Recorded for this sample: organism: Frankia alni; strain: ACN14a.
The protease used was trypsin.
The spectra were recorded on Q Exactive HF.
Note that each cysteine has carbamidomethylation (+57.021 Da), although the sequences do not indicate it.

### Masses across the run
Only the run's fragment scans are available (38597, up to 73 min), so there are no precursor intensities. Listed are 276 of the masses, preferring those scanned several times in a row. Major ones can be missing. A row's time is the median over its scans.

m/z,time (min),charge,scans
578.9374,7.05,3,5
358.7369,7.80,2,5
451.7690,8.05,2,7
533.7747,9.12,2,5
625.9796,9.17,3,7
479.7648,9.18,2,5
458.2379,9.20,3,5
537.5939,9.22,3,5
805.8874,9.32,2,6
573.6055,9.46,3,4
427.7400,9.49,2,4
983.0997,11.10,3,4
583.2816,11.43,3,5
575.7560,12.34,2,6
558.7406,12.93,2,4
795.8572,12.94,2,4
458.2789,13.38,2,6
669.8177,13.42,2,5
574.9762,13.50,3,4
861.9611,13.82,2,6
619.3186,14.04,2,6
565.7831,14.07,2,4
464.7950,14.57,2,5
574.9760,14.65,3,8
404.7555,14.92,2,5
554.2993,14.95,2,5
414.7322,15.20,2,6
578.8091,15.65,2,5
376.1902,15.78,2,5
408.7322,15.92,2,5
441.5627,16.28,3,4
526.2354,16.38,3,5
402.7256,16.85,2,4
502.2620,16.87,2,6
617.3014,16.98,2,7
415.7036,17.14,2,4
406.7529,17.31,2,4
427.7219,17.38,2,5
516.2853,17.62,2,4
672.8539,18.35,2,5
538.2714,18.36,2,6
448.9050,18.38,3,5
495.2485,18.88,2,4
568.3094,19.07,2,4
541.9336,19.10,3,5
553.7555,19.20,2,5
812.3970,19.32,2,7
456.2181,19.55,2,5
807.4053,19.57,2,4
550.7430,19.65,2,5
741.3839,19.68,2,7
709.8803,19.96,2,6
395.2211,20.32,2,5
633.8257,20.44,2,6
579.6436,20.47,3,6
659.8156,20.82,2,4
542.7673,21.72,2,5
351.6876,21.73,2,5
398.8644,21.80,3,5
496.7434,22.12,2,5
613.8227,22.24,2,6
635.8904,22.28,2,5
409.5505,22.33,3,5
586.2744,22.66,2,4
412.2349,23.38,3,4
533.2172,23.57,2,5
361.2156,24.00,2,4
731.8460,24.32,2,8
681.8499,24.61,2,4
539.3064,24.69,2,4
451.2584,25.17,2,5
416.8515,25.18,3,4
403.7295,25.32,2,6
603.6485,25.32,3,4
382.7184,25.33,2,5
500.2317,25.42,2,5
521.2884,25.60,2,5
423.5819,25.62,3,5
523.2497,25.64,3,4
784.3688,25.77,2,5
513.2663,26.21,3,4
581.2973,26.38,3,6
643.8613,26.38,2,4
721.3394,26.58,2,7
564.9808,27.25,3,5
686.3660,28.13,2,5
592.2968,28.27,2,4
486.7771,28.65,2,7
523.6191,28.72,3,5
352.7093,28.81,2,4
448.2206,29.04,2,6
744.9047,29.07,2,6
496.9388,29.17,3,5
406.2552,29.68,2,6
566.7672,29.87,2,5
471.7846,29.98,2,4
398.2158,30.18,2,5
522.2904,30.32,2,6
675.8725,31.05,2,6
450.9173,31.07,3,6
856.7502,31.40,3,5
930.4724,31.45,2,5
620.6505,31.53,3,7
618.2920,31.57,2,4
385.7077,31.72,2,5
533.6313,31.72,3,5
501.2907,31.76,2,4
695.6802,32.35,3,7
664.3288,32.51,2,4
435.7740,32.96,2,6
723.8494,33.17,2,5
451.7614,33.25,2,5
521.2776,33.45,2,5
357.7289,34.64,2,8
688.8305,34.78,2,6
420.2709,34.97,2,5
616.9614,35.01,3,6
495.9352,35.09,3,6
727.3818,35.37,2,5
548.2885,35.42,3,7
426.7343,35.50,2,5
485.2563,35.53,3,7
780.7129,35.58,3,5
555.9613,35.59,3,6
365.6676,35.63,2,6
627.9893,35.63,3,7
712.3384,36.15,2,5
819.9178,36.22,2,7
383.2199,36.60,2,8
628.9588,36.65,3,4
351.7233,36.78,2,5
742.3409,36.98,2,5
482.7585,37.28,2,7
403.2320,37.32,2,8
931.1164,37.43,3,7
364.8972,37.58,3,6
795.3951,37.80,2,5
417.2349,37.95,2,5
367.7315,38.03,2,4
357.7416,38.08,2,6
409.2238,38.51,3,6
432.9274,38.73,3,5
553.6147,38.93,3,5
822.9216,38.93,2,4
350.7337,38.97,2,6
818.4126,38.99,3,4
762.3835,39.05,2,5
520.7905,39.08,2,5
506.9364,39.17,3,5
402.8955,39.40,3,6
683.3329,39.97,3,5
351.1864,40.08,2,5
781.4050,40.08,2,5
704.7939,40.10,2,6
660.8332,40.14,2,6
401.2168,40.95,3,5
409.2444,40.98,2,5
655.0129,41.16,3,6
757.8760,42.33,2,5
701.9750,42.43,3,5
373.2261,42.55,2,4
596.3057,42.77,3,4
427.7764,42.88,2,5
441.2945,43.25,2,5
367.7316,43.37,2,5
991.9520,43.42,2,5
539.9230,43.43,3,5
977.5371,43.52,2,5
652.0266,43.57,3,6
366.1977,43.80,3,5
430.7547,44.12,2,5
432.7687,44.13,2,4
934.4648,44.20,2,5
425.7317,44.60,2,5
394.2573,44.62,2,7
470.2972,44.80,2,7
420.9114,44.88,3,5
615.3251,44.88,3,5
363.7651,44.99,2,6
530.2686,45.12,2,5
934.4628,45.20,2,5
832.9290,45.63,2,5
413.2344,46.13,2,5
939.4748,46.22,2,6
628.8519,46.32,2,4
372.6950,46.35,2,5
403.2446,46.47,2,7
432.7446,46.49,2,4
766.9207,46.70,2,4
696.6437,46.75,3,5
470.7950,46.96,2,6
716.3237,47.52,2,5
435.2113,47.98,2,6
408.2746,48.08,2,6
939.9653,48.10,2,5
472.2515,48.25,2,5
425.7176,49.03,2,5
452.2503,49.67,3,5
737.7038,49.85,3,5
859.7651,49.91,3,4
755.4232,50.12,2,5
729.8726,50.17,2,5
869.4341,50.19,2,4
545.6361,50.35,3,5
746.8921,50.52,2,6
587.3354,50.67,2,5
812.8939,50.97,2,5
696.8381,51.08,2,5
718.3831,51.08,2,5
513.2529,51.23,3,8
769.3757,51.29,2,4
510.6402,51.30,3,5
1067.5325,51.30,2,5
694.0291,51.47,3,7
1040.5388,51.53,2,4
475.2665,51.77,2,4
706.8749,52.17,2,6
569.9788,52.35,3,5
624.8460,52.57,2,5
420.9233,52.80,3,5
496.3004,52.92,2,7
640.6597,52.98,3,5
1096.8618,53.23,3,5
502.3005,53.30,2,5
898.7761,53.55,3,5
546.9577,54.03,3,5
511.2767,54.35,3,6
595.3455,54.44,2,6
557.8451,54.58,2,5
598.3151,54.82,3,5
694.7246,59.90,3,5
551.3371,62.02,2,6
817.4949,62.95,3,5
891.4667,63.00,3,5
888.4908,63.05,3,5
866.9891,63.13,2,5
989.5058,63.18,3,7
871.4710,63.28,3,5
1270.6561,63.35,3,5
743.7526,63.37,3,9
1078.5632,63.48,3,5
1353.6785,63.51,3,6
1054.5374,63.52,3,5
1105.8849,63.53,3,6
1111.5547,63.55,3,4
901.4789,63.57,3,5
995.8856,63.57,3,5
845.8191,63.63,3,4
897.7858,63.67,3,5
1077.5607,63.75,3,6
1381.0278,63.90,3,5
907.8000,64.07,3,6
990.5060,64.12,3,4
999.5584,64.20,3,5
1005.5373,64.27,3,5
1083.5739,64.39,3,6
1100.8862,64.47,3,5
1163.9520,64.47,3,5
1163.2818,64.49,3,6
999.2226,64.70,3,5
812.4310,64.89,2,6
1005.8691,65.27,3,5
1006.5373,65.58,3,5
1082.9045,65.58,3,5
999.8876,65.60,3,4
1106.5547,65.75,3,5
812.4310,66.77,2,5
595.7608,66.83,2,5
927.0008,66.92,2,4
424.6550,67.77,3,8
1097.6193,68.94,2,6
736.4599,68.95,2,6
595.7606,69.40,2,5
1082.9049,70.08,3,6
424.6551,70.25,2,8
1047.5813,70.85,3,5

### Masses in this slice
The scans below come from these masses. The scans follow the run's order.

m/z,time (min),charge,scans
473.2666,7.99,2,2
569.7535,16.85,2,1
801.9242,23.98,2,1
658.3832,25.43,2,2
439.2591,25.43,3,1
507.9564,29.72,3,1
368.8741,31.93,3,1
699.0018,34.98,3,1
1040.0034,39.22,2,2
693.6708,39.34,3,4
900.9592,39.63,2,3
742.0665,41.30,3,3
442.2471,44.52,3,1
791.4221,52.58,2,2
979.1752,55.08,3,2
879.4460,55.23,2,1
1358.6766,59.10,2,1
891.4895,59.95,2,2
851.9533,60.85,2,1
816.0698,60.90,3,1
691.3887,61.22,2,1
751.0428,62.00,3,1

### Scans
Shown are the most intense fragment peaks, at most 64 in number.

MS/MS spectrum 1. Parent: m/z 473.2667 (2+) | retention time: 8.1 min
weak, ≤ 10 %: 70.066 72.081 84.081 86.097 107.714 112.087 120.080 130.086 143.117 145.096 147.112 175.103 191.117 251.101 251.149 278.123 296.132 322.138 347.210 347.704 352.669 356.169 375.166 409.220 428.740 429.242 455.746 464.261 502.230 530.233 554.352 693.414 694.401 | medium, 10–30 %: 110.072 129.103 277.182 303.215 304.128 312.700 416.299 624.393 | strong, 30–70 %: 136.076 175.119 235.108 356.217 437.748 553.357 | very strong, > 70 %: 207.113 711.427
Annotated peaks: 175.119: y1, 303.215: y2, 416.299: y3, 553.357: y4, 277.182: y4++, 624.393: y5, 312.700: y5++, 711.427: y6, 356.217: y6++, 437.748: y7++, 235.108: b2, 322.138: b3, 530.233: b5, 693.414: y6-H2O, 694.401: y6-NH3, 347.210: y6-H2O++, 347.704: y6-NH3++, 428.740: y7-H2O++, 304.128: b3-H2O, 375.166: b4-H2O, 207.113: a2, 464.261: p-H2O++, 251.101: internal YS, 251.149: internal HL, 409.220: internal SAHL, 84.081: imm(K-NH3), 86.097: imm(L/I), 110.072: imm(H), 112.087: imm(R-NH3), 136.076: imm(Y)
Possible identities:
- AYSAHLKR: 0.99

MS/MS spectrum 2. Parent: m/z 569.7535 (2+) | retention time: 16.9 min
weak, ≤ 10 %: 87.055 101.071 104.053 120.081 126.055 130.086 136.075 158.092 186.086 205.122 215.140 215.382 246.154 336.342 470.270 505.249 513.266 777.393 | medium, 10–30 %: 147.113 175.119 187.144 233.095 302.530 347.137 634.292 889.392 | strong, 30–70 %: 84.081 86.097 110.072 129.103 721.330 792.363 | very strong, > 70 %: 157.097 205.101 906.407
Annotated peaks: 175.119: y1, 246.154: y2, 505.249: y4, 634.292: y5, 721.330: y6, 792.363: y7, 906.407: y8, 233.095: b2, 347.137: b3, 158.092: y1-NH3, 889.392: y8-NH3, 205.101: a2, 186.086: internal NA, 87.055: imm(N), 104.053: imm(M)
Possible identities:
- TMNASECVAR: 0.99

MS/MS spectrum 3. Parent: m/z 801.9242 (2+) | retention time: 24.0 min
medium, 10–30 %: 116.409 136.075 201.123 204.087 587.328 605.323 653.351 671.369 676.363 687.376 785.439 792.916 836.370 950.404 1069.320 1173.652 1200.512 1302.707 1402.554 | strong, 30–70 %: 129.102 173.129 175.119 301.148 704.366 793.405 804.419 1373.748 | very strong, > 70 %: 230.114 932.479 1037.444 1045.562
Annotated peaks: 175.119: y1, 605.323: y5, 676.363: y6, 804.419: y7, 932.479: y8, 1045.562: y9, 1173.652: y10, 587.328: y10++, 1302.707: y11, 1373.748: y12, 687.376: y12++, 230.114: b2, 301.148: b3, 671.369: b6, 653.351: b6-H2O, 792.916: p-H2O++, 793.405: p-NH3++
Possible identities:
- TQAEKLQQASEITR: 0.50
- TQAEKLQQASELTR: 0.50
These differ only by I and L, which have the same mass.

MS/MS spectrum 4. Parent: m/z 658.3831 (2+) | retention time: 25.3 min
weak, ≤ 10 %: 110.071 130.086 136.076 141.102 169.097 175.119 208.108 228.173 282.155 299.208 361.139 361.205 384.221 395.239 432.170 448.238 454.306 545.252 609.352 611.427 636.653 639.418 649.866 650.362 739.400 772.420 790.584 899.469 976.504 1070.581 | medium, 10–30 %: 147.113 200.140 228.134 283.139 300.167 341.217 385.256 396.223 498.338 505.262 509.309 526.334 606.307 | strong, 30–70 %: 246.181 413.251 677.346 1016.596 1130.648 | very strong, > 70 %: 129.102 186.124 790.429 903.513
Annotated peaks: 147.113: y1, 246.181: y2, 361.205: y3, 448.238: y4, 505.262: y5, 606.307: y6, 677.346: y7, 790.429: y8, 903.513: y9, 1016.596: y10, 1130.648: y11, 186.124: b2, 300.167: b3, 413.251: b4, 526.334: b5, 639.418: b6, 1070.581: b11, 129.102: y1-H2O, 130.086: y1-NH3, 772.420: y8-H2O, 169.097: b2-NH3, 282.155: b3-H2O, 283.139: b3-NH3, 395.239: b4-H2O, 396.223: b4-NH3, 509.309: b5-NH3, 385.256: a4, 498.338: a5, 611.427: a6, 649.866: p-NH3++, 200.140: internal NI-CO, 228.134: internal NI, 341.217: internal NII, 650.362: p-NH3++ M+1
Possible identities:
- GKNIIIATGSDVK: 0.99

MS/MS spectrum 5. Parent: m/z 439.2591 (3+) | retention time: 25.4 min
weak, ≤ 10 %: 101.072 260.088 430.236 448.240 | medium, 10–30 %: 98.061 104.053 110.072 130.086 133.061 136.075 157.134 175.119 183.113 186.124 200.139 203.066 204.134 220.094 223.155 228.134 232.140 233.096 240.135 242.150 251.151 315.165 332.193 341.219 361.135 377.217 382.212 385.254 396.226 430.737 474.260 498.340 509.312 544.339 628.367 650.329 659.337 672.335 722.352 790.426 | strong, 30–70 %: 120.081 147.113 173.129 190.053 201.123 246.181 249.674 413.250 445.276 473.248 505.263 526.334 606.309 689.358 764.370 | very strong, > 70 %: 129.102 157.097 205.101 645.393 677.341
Same neutral mass as scan 4, in a different charge state and at about the same time. Shared peaks include scan 4's b5, y1, y2, y4, y5, y6, y7 and y8.
Annotated peaks: 147.113: y1, 246.181: y2, 448.240: y4, 505.263: y5, 606.309: y6, 677.341: y7, 790.426: y8, 186.124: b2, 413.250: b4, 526.334: b5, 129.102: y1-H2O, 130.086: y1-NH3, 659.337: y7-H2O, 396.226: b4-NH3, 509.312: b5-NH3, 385.254: a4, 498.340: a5, 260.088: internal GSD, 341.219: internal NII, 361.135: internal TGSD
Possible identities:
- GKNIIIATGSDVK: 0.99

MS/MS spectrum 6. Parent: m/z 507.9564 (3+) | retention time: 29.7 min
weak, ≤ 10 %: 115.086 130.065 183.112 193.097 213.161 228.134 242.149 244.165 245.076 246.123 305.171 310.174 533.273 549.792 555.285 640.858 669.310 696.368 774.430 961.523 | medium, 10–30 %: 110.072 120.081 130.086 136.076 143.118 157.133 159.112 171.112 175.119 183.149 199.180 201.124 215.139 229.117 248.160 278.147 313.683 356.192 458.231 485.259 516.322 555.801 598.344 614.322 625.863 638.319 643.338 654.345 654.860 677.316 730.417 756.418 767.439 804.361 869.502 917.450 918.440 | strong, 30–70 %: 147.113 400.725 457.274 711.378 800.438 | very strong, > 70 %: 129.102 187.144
Annotated peaks: none
Possible identities: unknown

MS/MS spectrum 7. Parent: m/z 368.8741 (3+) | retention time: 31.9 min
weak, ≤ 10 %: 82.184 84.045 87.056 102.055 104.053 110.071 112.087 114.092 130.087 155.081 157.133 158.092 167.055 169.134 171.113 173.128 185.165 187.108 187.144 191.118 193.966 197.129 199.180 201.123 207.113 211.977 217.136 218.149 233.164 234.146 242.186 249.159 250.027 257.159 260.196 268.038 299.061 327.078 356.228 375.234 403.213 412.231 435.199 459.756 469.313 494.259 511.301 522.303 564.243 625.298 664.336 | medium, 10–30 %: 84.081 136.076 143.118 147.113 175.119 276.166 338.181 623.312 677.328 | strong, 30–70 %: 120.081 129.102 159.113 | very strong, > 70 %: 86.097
Annotated peaks: 175.119: y1, 435.199: y3, 564.243: y4, 677.328: y5, 403.213: y6++, 459.756: y7++, 187.108: b2, 158.092: y1-NH3, 159.113: a2, 84.045: imm(E-H2O), 84.081: imm(K-NH3), 86.097: imm(L/I), 102.055: imm(E), 104.053: imm(M), 112.087: imm(R-NH3)
Possible identities:
- SVIKLEMER: 0.45
- SVLKLEMER: 0.45
These differ only by I and L, which have the same mass.

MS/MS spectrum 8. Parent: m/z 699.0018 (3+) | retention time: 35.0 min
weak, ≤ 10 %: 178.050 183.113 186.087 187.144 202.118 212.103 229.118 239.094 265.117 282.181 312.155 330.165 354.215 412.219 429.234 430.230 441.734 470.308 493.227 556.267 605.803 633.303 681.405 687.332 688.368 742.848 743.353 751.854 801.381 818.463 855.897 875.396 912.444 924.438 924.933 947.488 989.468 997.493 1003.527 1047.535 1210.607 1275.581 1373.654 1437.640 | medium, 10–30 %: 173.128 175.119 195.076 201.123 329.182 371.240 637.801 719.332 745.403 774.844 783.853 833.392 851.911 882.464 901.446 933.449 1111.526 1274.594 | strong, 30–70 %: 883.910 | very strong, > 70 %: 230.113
Annotated peaks: 175.119: y1, 371.240: y3, 470.308: y4, 745.403: y7, 882.464: y8, 441.734: y8++, 997.493: y9, 1111.526: y10, 556.267: y10++, 1274.594: y11, 637.801: y11++, 719.332: y12++, 783.853: y13++, 833.392: y14++, 883.910: y15++, 933.449: y16++, 230.113: b2, 329.182: b3, 430.230: b4, 354.215: y3-NH3, 681.405: y7-CH4SO, 818.463: y8-CH4SO, 1047.535: y10-CH4SO, 605.803: y11-CH4SO++, 1373.654: y12-CH4SO, 687.332: y12-CH4SO++, 751.854: y13-CH4SO++, 774.844: y13-H2O++, 851.911: y15-CH4SO++, 875.396: y15-NH3++, 901.446: y16-CH4SO++, 924.438: y16-H2O++, 924.933: y16-NH3++, 212.103: b2-H2O, 312.155: b3-NH3, 412.219: b4-H2O, 202.118: a2, 173.128: internal VT-CO, 183.113: internal VT-H2O, 201.123: internal VT, 229.118: internal VE, 330.165: internal TVE, 429.234: internal VTVE, 493.227: internal TVEY
Possible identities:
- TQVTVEYYNDHGAM[+15.9949]VPVR: 0.75

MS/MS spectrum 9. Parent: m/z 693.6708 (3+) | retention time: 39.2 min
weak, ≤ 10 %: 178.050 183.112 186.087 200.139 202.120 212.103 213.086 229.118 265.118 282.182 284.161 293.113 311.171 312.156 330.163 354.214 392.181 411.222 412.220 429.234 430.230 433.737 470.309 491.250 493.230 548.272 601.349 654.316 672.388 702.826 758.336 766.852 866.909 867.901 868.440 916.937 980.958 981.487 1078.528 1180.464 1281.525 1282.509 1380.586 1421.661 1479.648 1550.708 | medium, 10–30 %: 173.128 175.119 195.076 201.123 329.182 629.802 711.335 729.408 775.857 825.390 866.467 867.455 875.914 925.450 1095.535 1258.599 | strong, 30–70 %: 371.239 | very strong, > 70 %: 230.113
Annotated peaks: 175.119: y1, 371.239: y3, 470.309: y4, 601.349: y5, 672.388: y6, 729.408: y7, 866.467: y8, 433.737: y8++, 981.487: y9, 491.250: y9++, 1095.535: y10, 548.272: y10++, 1258.599: y11, 629.802: y11++, 1421.661: y12, 711.335: y12++, 1550.708: y13, 775.857: y13++, 825.390: y14++, 875.914: y15++, 925.450: y16++, 230.113: b2, 329.182: b3, 430.230: b4, 354.214: y3-NH3, 702.826: y12-NH3++, 766.852: y13-H2O++, 866.909: y15-H2O++, 916.937: y16-NH3++, 980.958: y17-NH3++, 212.103: b2-H2O, 213.086: b2-NH3, 311.171: b3-H2O, 312.156: b3-NH3, 412.220: b4-H2O, 202.120: a2, 173.128: internal VT-CO, 183.112: internal VT-H2O, 201.123: internal VT, 229.118: internal VE, 265.118: internal EY-CO, 293.113: internal EY, 330.163: internal TVE, 392.181: internal VEY, 429.234: internal VTVE, 493.230: internal TVEY
Possible identities:
- TQVTVEYYNDHGAMVPVR: 0.75

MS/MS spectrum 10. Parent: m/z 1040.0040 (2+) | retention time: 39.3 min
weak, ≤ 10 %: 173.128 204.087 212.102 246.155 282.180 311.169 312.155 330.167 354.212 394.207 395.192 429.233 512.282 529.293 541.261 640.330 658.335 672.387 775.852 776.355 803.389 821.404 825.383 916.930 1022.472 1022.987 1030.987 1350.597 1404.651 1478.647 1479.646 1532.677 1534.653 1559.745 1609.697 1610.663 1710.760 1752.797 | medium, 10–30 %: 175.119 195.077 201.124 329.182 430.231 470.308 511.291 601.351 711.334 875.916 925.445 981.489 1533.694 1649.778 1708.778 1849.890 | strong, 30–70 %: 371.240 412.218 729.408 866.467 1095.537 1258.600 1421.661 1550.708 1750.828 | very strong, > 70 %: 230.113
Annotated peaks: 175.119: y1, 371.240: y3, 470.308: y4, 601.351: y5, 672.387: y6, 729.408: y7, 866.467: y8, 981.489: y9, 1095.537: y10, 1258.600: y11, 1421.661: y12, 711.334: y12++, 1550.708: y13, 775.852: y13++, 1649.778: y14, 825.383: y14++, 1750.828: y15, 875.916: y15++, 1849.890: y16, 925.445: y16++, 230.113: b2, 329.182: b3, 430.231: b4, 529.293: b5, 658.335: b6, 821.404: b7, 1350.597: b11, 1478.647: b13, 1609.697: b14, 1708.778: b15, 354.212: y3-NH3, 1404.651: y12-NH3, 1533.694: y13-NH3, 916.930: y16-NH3++, 212.102: b2-H2O, 311.169: b3-H2O, 312.155: b3-NH3, 412.218: b4-H2O, 511.291: b5-H2O, 640.330: b6-H2O, 803.389: b7-H2O, 1030.987: p-H2O++, 173.128: internal VT-CO, 201.124: internal VT, 330.167: internal TVE, 429.233: internal VTVE, 776.355: y13++ M+1, 1479.646: b13 M+1
Possible identities:
- TQVTVEYYNDHGAMVPVR: 0.75

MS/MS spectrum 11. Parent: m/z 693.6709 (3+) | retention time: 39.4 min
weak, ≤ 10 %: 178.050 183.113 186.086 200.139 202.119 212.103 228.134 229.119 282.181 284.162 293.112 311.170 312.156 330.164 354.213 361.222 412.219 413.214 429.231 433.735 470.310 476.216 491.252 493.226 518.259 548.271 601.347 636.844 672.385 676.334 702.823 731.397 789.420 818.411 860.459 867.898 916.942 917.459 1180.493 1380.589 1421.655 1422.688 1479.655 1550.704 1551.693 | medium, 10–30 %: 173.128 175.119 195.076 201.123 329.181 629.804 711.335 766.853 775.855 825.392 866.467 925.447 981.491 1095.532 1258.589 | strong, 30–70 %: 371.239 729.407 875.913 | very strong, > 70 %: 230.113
Annotated peaks: 175.119: y1, 371.239: y3, 470.310: y4, 601.347: y5, 672.385: y6, 729.407: y7, 866.467: y8, 433.735: y8++, 981.491: y9, 491.252: y9++, 1095.532: y10, 548.271: y10++, 1258.589: y11, 629.804: y11++, 1421.655: y12, 711.335: y12++, 1550.704: y13, 775.855: y13++, 825.392: y14++, 875.913: y15++, 925.447: y16++, 230.113: b2, 329.181: b3, 354.213: y3-NH3, 702.823: y12-NH3++, 766.853: y13-H2O++, 916.942: y16-NH3++, 212.103: b2-H2O, 311.170: b3-H2O, 312.156: b3-NH3, 412.219: b4-H2O, 202.119: a2, 173.128: internal VT-CO, 183.113: internal VT-H2O, 200.139: internal QV-CO, 201.123: internal VT, 228.134: internal QV, 229.119: internal VE, 293.112: internal EY, 330.164: internal TVE, 429.231: internal VTVE, 493.226: internal TVEY
Possible identities:
- TQVTVEYYNDHGAMVPVR: 0.75

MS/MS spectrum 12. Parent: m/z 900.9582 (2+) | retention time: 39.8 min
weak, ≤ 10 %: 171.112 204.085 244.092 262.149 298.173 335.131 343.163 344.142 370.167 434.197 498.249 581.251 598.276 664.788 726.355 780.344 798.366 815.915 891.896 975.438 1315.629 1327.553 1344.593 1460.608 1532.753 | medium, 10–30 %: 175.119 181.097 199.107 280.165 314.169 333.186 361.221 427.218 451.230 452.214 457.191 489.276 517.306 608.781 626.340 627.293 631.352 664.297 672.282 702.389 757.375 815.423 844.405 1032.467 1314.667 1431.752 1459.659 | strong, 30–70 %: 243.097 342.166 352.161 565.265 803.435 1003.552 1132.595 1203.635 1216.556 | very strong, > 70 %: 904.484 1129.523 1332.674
Annotated peaks: none
Possible identities: unassigned

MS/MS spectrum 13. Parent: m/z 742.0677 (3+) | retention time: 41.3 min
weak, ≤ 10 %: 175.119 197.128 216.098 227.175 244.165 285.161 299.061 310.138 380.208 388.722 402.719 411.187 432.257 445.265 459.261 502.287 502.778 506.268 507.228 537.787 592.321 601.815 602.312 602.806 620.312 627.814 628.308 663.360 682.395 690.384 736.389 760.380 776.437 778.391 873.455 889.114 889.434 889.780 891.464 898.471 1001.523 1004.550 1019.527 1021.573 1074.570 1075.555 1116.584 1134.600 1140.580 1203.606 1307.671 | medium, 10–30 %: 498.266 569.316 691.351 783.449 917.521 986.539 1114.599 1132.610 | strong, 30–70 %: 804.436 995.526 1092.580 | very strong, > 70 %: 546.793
Annotated peaks: 175.119: y1, 432.257: y4, 569.316: y5, 285.161: y5++, 682.395: y6, 783.449: y7, 898.471: y8, 995.526: y9, 498.266: y9++, 1092.580: y10, 546.793: y10++, 1307.671: y12, 507.228: b6, 620.312: b7, 691.351: b8, 804.436: b9, 402.719: b9++, 917.521: b10, 459.261: b10++, 1004.550: b11, 502.778: b11++, 1132.610: b12, 1074.570: y10-H2O, 1075.555: y10-NH3, 537.787: y10-H2O++, 1203.606: y11-NH3, 601.815: y11-H2O++, 602.312: b7-H2O, 986.539: b11-H2O, 1114.599: b12-H2O, 592.321: a7, 663.360: a8, 776.437: a9, 736.389: p-NH3+++, 216.098: internal SQ, 227.175: internal IL, 310.138: internal PPD, 411.187: internal PPDT
Possible identities:
- GGGPTHLAILSQPPDTIHGSLR: 0.99

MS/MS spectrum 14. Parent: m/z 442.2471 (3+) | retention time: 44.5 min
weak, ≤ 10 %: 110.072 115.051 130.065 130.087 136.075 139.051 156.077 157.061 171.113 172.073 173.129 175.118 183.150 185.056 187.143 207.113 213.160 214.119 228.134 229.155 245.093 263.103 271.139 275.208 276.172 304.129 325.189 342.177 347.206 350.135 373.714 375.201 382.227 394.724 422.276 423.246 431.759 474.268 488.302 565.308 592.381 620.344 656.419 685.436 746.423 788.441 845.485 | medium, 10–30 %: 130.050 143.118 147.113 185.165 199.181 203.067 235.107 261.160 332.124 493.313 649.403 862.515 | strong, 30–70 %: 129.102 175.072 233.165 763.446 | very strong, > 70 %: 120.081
Annotated peaks: 147.113: y1, 275.208: y2, 422.276: y3, 493.313: y4, 592.381: y5, 649.403: y6, 763.446: y7, 382.227: y7++, 862.515: y8, 431.759: y8++, 488.302: y9++, 203.067: b2, 350.135: b3, 129.102: y1-H2O, 130.087: y1-NH3, 746.423: y7-NH3, 373.714: y7-NH3++, 845.485: y8-NH3, 423.246: y8-NH3++, 185.056: b2-H2O, 332.124: b3-H2O, 175.072: a2, 143.118: internal VA-CO, 171.113: internal VA, 172.073: internal NG, 185.165: internal LV-CO, 207.113: internal SF-CO, 213.160: internal LV, 214.119: internal VN, 228.134: internal GVA, 233.165: internal FL-CO, 235.107: internal SF, 261.160: internal FL, 271.139: internal VNG, 276.172: internal FK, 342.177: internal NGVA, 347.206: internal AFK, 375.201: internal GVAF, 474.268: internal FLVN, 120.081: imm(F)
Possible identities:
- DSFLVNGVAFKK: 0.99

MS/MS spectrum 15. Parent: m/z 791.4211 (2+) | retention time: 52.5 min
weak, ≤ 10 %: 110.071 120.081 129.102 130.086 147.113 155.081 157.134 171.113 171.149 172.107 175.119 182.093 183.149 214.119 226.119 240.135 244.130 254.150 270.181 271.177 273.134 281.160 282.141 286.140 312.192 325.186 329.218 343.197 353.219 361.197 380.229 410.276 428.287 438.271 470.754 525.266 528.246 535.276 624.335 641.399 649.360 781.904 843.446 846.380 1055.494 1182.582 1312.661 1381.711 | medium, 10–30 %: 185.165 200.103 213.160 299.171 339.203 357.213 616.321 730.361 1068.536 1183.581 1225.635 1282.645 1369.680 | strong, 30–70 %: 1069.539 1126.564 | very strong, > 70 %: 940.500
Annotated peaks: 175.119: y1, 361.197: y2, 616.321: y5, 730.361: y6, 843.446: y7, 940.500: y8, 470.754: y8++, 1069.539: y9, 535.276: y9++, 1126.564: y10, 1225.635: y11, 1312.661: y12, 1369.680: y13, 213.160: b2, 270.181: b3, 357.213: b4, 339.203: b4-H2O, 438.271: b5-H2O, 624.335: b7-H2O, 185.165: a2, 329.218: a4, 171.113: internal LG, 226.119: internal GSV-H2O, 244.130: internal GSV, 286.140: internal VGE, 325.186: internal PIN
Possible identities:
- VLGSVGEPINPSAWR: 0.99

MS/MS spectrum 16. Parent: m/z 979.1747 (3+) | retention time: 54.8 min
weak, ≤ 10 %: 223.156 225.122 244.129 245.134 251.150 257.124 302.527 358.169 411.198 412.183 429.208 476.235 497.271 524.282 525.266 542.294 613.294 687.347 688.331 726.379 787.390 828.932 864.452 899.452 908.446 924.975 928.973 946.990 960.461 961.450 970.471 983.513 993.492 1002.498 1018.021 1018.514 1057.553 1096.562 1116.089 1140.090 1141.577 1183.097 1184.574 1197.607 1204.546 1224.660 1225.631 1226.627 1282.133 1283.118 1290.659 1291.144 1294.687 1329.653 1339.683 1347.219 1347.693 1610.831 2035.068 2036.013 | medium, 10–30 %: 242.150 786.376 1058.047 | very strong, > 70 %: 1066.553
Annotated peaks: 476.235: y4, 613.294: y5, 726.379: y6, 983.513: y9, 1224.660: y11, 1339.683: y12, 1610.831: y15, 2035.068: y19, 1018.021: y19++, 1066.553: y20++, 1116.089: y21++, 244.129: b3, 358.169: b4, 429.208: b5, 542.294: b6, 1197.607: b12, 924.975: y17-H2O++, 1057.553: y20-H2O++, 1058.047: y20-NH3++, 411.198: b5-H2O, 412.183: b5-NH3, 524.282: b6-H2O, 525.266: b6-NH3, 687.347: b7-H2O, 688.331: b7-NH3, 787.390: b8-NH3, 223.156: internal LH-CO, 242.150: internal LQ, 251.150: internal LH, 257.124: internal QQ, 1018.514: y19++ M+1
Possible identities:
- TAANAIYVPPAQQGTIDLQSGILHAEEK: 0.95

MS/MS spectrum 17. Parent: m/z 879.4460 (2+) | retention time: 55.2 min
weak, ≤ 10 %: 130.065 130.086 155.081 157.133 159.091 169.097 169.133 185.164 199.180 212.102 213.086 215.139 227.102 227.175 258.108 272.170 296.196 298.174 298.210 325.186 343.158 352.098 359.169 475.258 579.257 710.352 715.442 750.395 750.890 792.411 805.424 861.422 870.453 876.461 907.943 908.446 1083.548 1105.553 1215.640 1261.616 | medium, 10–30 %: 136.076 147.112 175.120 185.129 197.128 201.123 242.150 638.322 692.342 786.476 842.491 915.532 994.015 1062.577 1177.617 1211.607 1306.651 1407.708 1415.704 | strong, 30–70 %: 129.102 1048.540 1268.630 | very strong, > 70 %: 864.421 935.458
Annotated peaks: 175.120: y1, 475.258: y5, 638.322: y6, 864.421: y8, 935.458: y9, 1048.540: y10, 1211.607: y11, 1268.630: y12, 1415.704: y13, 185.129: b2, 242.150: b3, 710.352: b7, 325.186: b4-H2O, 692.342: b7-H2O, 805.424: b8-H2O, 876.461: b9-H2O, 1407.708: b14-H2O, 157.133: a2, 870.453: p-H2O++, 169.097: internal AP, 227.102: internal PE, 136.076: imm(Y)
Possible identities:
- LAGTFGYLAPEYAATGR: 0.99

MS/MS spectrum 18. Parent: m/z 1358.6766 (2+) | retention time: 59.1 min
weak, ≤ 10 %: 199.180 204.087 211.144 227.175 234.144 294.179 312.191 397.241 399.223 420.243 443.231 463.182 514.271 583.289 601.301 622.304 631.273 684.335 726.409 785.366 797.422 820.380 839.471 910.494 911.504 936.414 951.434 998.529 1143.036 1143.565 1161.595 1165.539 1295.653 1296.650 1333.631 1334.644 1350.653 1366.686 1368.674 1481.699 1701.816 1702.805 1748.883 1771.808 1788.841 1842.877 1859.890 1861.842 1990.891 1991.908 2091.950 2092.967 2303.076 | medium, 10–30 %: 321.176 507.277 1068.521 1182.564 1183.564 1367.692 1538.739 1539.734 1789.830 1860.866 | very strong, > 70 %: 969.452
Annotated peaks: none
Possible identities: unidentified

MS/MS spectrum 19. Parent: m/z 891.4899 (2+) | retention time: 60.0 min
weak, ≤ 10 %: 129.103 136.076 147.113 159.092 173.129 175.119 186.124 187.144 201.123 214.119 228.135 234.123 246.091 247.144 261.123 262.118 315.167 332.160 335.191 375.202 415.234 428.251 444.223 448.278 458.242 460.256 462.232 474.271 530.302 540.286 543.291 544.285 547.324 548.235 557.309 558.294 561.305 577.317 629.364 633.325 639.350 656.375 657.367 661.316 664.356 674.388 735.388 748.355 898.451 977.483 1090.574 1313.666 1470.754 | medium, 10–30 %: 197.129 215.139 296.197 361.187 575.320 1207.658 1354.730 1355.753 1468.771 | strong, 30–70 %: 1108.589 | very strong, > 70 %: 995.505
Annotated peaks: 147.113: y1, 735.388: y7, 898.451: y8, 995.505: y9, 1108.589: y10, 1207.658: y11, 1354.730: y12, 1468.771: y13, 215.139: b2, 428.251: b4, 575.320: b5, 674.388: b6, 129.103: y1-H2O, 186.124: y2-H2O, 1090.574: y10-H2O, 197.129: b2-H2O, 296.197: b3-H2O, 557.309: b5-H2O, 558.294: b5-NH3, 656.375: b6-H2O, 657.367: b6-NH3, 187.144: a2, 547.324: a5, 173.129: internal TV-CO, 201.123: internal TV, 214.119: internal VN, 234.123: internal NF-CO, 247.144: internal FV, 261.123: internal PY, 262.118: internal NF, 315.167: internal TVN, 361.187: internal VNF, 460.256: internal VNFV, 462.232: internal TVNF, 474.271: internal NFVL, 136.076: imm(Y)
Possible identities:
- LTVNFVLPYTSELTGK: 0.99

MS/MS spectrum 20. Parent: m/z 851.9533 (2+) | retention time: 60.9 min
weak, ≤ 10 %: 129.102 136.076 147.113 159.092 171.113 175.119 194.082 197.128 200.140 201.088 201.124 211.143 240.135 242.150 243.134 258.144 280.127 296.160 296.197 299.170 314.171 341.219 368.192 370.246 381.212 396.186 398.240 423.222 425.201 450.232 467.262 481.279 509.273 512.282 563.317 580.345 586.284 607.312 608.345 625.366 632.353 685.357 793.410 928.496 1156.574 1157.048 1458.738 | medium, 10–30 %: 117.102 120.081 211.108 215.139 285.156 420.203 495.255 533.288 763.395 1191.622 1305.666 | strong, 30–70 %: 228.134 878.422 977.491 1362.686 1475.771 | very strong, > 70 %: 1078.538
Annotated peaks: 175.119: y1, 420.203: y4, 533.288: y5, 632.353: y6, 763.395: y7, 878.422: y8, 977.491: y9, 1078.538: y10, 1191.622: y11, 1305.666: y12, 1362.686: y13, 1475.771: y14, 228.134: b2, 341.219: b3, 398.240: b4, 512.282: b5, 625.366: b6, 1458.738: y14-NH3, 793.410: y15-H2O++, 211.108: b2-NH3, 381.212: b4-NH3, 495.255: b5-NH3, 608.345: b6-NH3, 200.140: a2, 370.246: a4, 171.113: internal LG, 197.128: internal IT-H2O, 201.124: internal TV, 215.139: internal IT, 242.150: internal QL, 285.156: internal LGN, 299.170: internal QLG
Possible identities:
- VQLGNITVDMVLGGMR: 0.70
- VQLGNITVDMVIGGMR: 0.25
These differ only by I and L, which have the same mass.

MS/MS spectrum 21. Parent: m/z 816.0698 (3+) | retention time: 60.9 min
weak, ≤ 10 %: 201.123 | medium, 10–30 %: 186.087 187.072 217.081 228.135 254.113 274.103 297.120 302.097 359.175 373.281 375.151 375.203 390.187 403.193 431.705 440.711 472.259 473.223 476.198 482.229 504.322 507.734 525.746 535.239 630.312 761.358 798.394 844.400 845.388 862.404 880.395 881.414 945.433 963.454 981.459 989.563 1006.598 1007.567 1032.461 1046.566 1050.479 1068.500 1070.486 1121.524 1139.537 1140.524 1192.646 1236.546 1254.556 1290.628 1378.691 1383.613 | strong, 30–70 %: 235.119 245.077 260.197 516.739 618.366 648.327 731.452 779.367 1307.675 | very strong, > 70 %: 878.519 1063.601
Annotated peaks: 260.197: y2, 373.281: y3, 504.322: y4, 618.366: y5, 731.452: y6, 878.519: y7, 1063.601: y9, 1192.646: y10, 1307.675: y11, 1378.691: y12, 235.119: b2, 535.239: b4, 648.327: b5, 779.367: b6, 390.187: b6++, 440.711: b7++, 981.459: b8, 1068.500: b9, 1139.537: b10, 1254.556: b11, 1383.613: b12, 989.563: y8-NH3, 1046.566: y9-NH3, 1290.628: y11-NH3, 403.193: b3-H2O, 630.312: b5-H2O, 761.358: b6-H2O, 862.404: b7-H2O, 431.705: b7-H2O++, 963.454: b8-H2O, 482.229: b8-H2O++, 1050.479: b9-H2O, 525.746: b9-H2O++, 1121.524: b10-H2O, 1236.546: b11-H2O, 186.087: internal GQ, 187.072: internal AD, 217.081: internal DE-CO, 228.135: internal NI, 245.077: internal DE, 274.103: internal SAD, 302.097: internal DEG, 359.175: internal NIM, 375.151: internal TSAD, 375.203: internal FLN, 472.259: internal LNML
Possible identities:
- HPWNIMTTSADEGQFLNMLLK: 0.55
- HPWNIMTTSADEGQFLNMLIK: 0.20
- HPWNLMTTSADEGQFLNMLLK: 0.20
These differ only by I and L, which have the same mass.

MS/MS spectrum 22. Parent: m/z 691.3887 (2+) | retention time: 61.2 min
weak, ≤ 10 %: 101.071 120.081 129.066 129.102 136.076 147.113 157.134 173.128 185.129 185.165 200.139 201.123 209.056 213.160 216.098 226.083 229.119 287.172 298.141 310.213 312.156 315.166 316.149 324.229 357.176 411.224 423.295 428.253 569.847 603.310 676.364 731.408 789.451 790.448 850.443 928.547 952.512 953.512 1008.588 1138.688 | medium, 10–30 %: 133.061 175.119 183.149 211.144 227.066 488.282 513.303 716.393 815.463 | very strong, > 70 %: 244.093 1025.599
Annotated peaks: 175.119: y1, 488.282: y4, 603.310: y5, 716.393: y6, 815.463: y7, 928.547: y8, 1025.599: y9, 513.303: y9++, 1138.688: y10, 569.847: y10++, 244.093: b2, 357.176: b3, 226.083: b2-H2O, 227.066: b2-NH3, 216.098: a2, 157.134: internal AL-CO, 183.149: internal LP-CO, 185.129: internal AL, 185.165: internal LV-CO, 201.123: internal LD-CO, 211.144: internal LP, 213.160: internal LV, 229.119: internal LD, 310.213: internal PLV, 324.229: internal LPL, 423.295: internal LPLV, 101.071: imm(Q)
Possible identities:
- DQLPLVLDALER: 0.99

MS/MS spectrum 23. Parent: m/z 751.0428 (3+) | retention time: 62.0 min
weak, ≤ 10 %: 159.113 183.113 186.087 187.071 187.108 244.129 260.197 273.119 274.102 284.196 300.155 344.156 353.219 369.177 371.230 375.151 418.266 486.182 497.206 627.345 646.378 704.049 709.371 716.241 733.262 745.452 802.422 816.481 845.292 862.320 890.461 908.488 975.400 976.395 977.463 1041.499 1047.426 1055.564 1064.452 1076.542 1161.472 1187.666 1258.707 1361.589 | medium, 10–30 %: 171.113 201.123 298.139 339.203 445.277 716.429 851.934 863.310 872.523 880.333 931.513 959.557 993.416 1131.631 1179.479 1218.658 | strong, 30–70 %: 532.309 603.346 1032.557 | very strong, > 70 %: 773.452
Annotated peaks: 260.197: y2, 445.277: y4, 532.309: y5, 603.346: y6, 716.429: y7, 773.452: y8, 872.523: y9, 959.557: y10, 1187.666: y12, 1258.707: y13, 274.102: b3, 375.151: b4, 733.262: b7, 880.333: b8, 993.416: b9, 1064.452: b10, 1179.479: b11, 371.230: y3-NH3, 486.182: b5-H2O, 716.241: b7-NH3, 862.320: b8-H2O, 863.310: b8-NH3, 975.400: b9-H2O, 976.395: b9-NH3, 1047.426: b10-NH3, 1161.472: b11-H2O, 1361.589: b13-H2O, 159.113: internal SV-CO, 171.113: internal GL, 183.113: internal LS-H2O, 186.087: internal GQ, 187.071: internal GE, 187.108: internal SV, 201.123: internal LS, 244.129: internal SVG, 273.119: internal SGQ, 300.155: internal IAD, 344.156: internal ASGQ
Possible identities:
- SGETEDNFIADLSVGLASGQIK: 0.99

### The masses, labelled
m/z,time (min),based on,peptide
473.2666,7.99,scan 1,AYSAHLKR
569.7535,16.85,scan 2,TMNASECVAR
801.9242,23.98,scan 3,TQAEKLQQASEITR (I or L uncertain)
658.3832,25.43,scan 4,GKNIIIATGSDVK
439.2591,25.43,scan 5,GKNIIIATGSDVK
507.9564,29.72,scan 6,unknown
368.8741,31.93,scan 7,SVIKLEMER (I or L uncertain)
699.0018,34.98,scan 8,TQVTVEYYNDHGAM[+15.9949]VPVR (uncertain)
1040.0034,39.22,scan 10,TQVTVEYYNDHGAMVPVR (uncertain)
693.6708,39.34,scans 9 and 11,TQVTVEYYNDHGAMVPVR (uncertain)
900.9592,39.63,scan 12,unknown
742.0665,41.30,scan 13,GGGPTHLAILSQPPDTIHGSLR
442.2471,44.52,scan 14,DSFLVNGVAFKK
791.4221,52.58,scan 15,VLGSVGEPINPSAWR
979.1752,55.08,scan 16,TAANAIYVPPAQQGTIDLQSGILHAEEK
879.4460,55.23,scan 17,LAGTFGYLAPEYAATGR
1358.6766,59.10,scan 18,unknown
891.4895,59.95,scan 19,LTVNFVLPYTSELTGK
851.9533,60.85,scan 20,VQLGNITVDMVLGGMR (I or L uncertain)
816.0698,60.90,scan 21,HPWNIMTTSADEGQFLNMLLK (I or L uncertain)
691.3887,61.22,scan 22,DQLPLVLDALER
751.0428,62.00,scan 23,SGETEDNFIADLSVGLASGQIK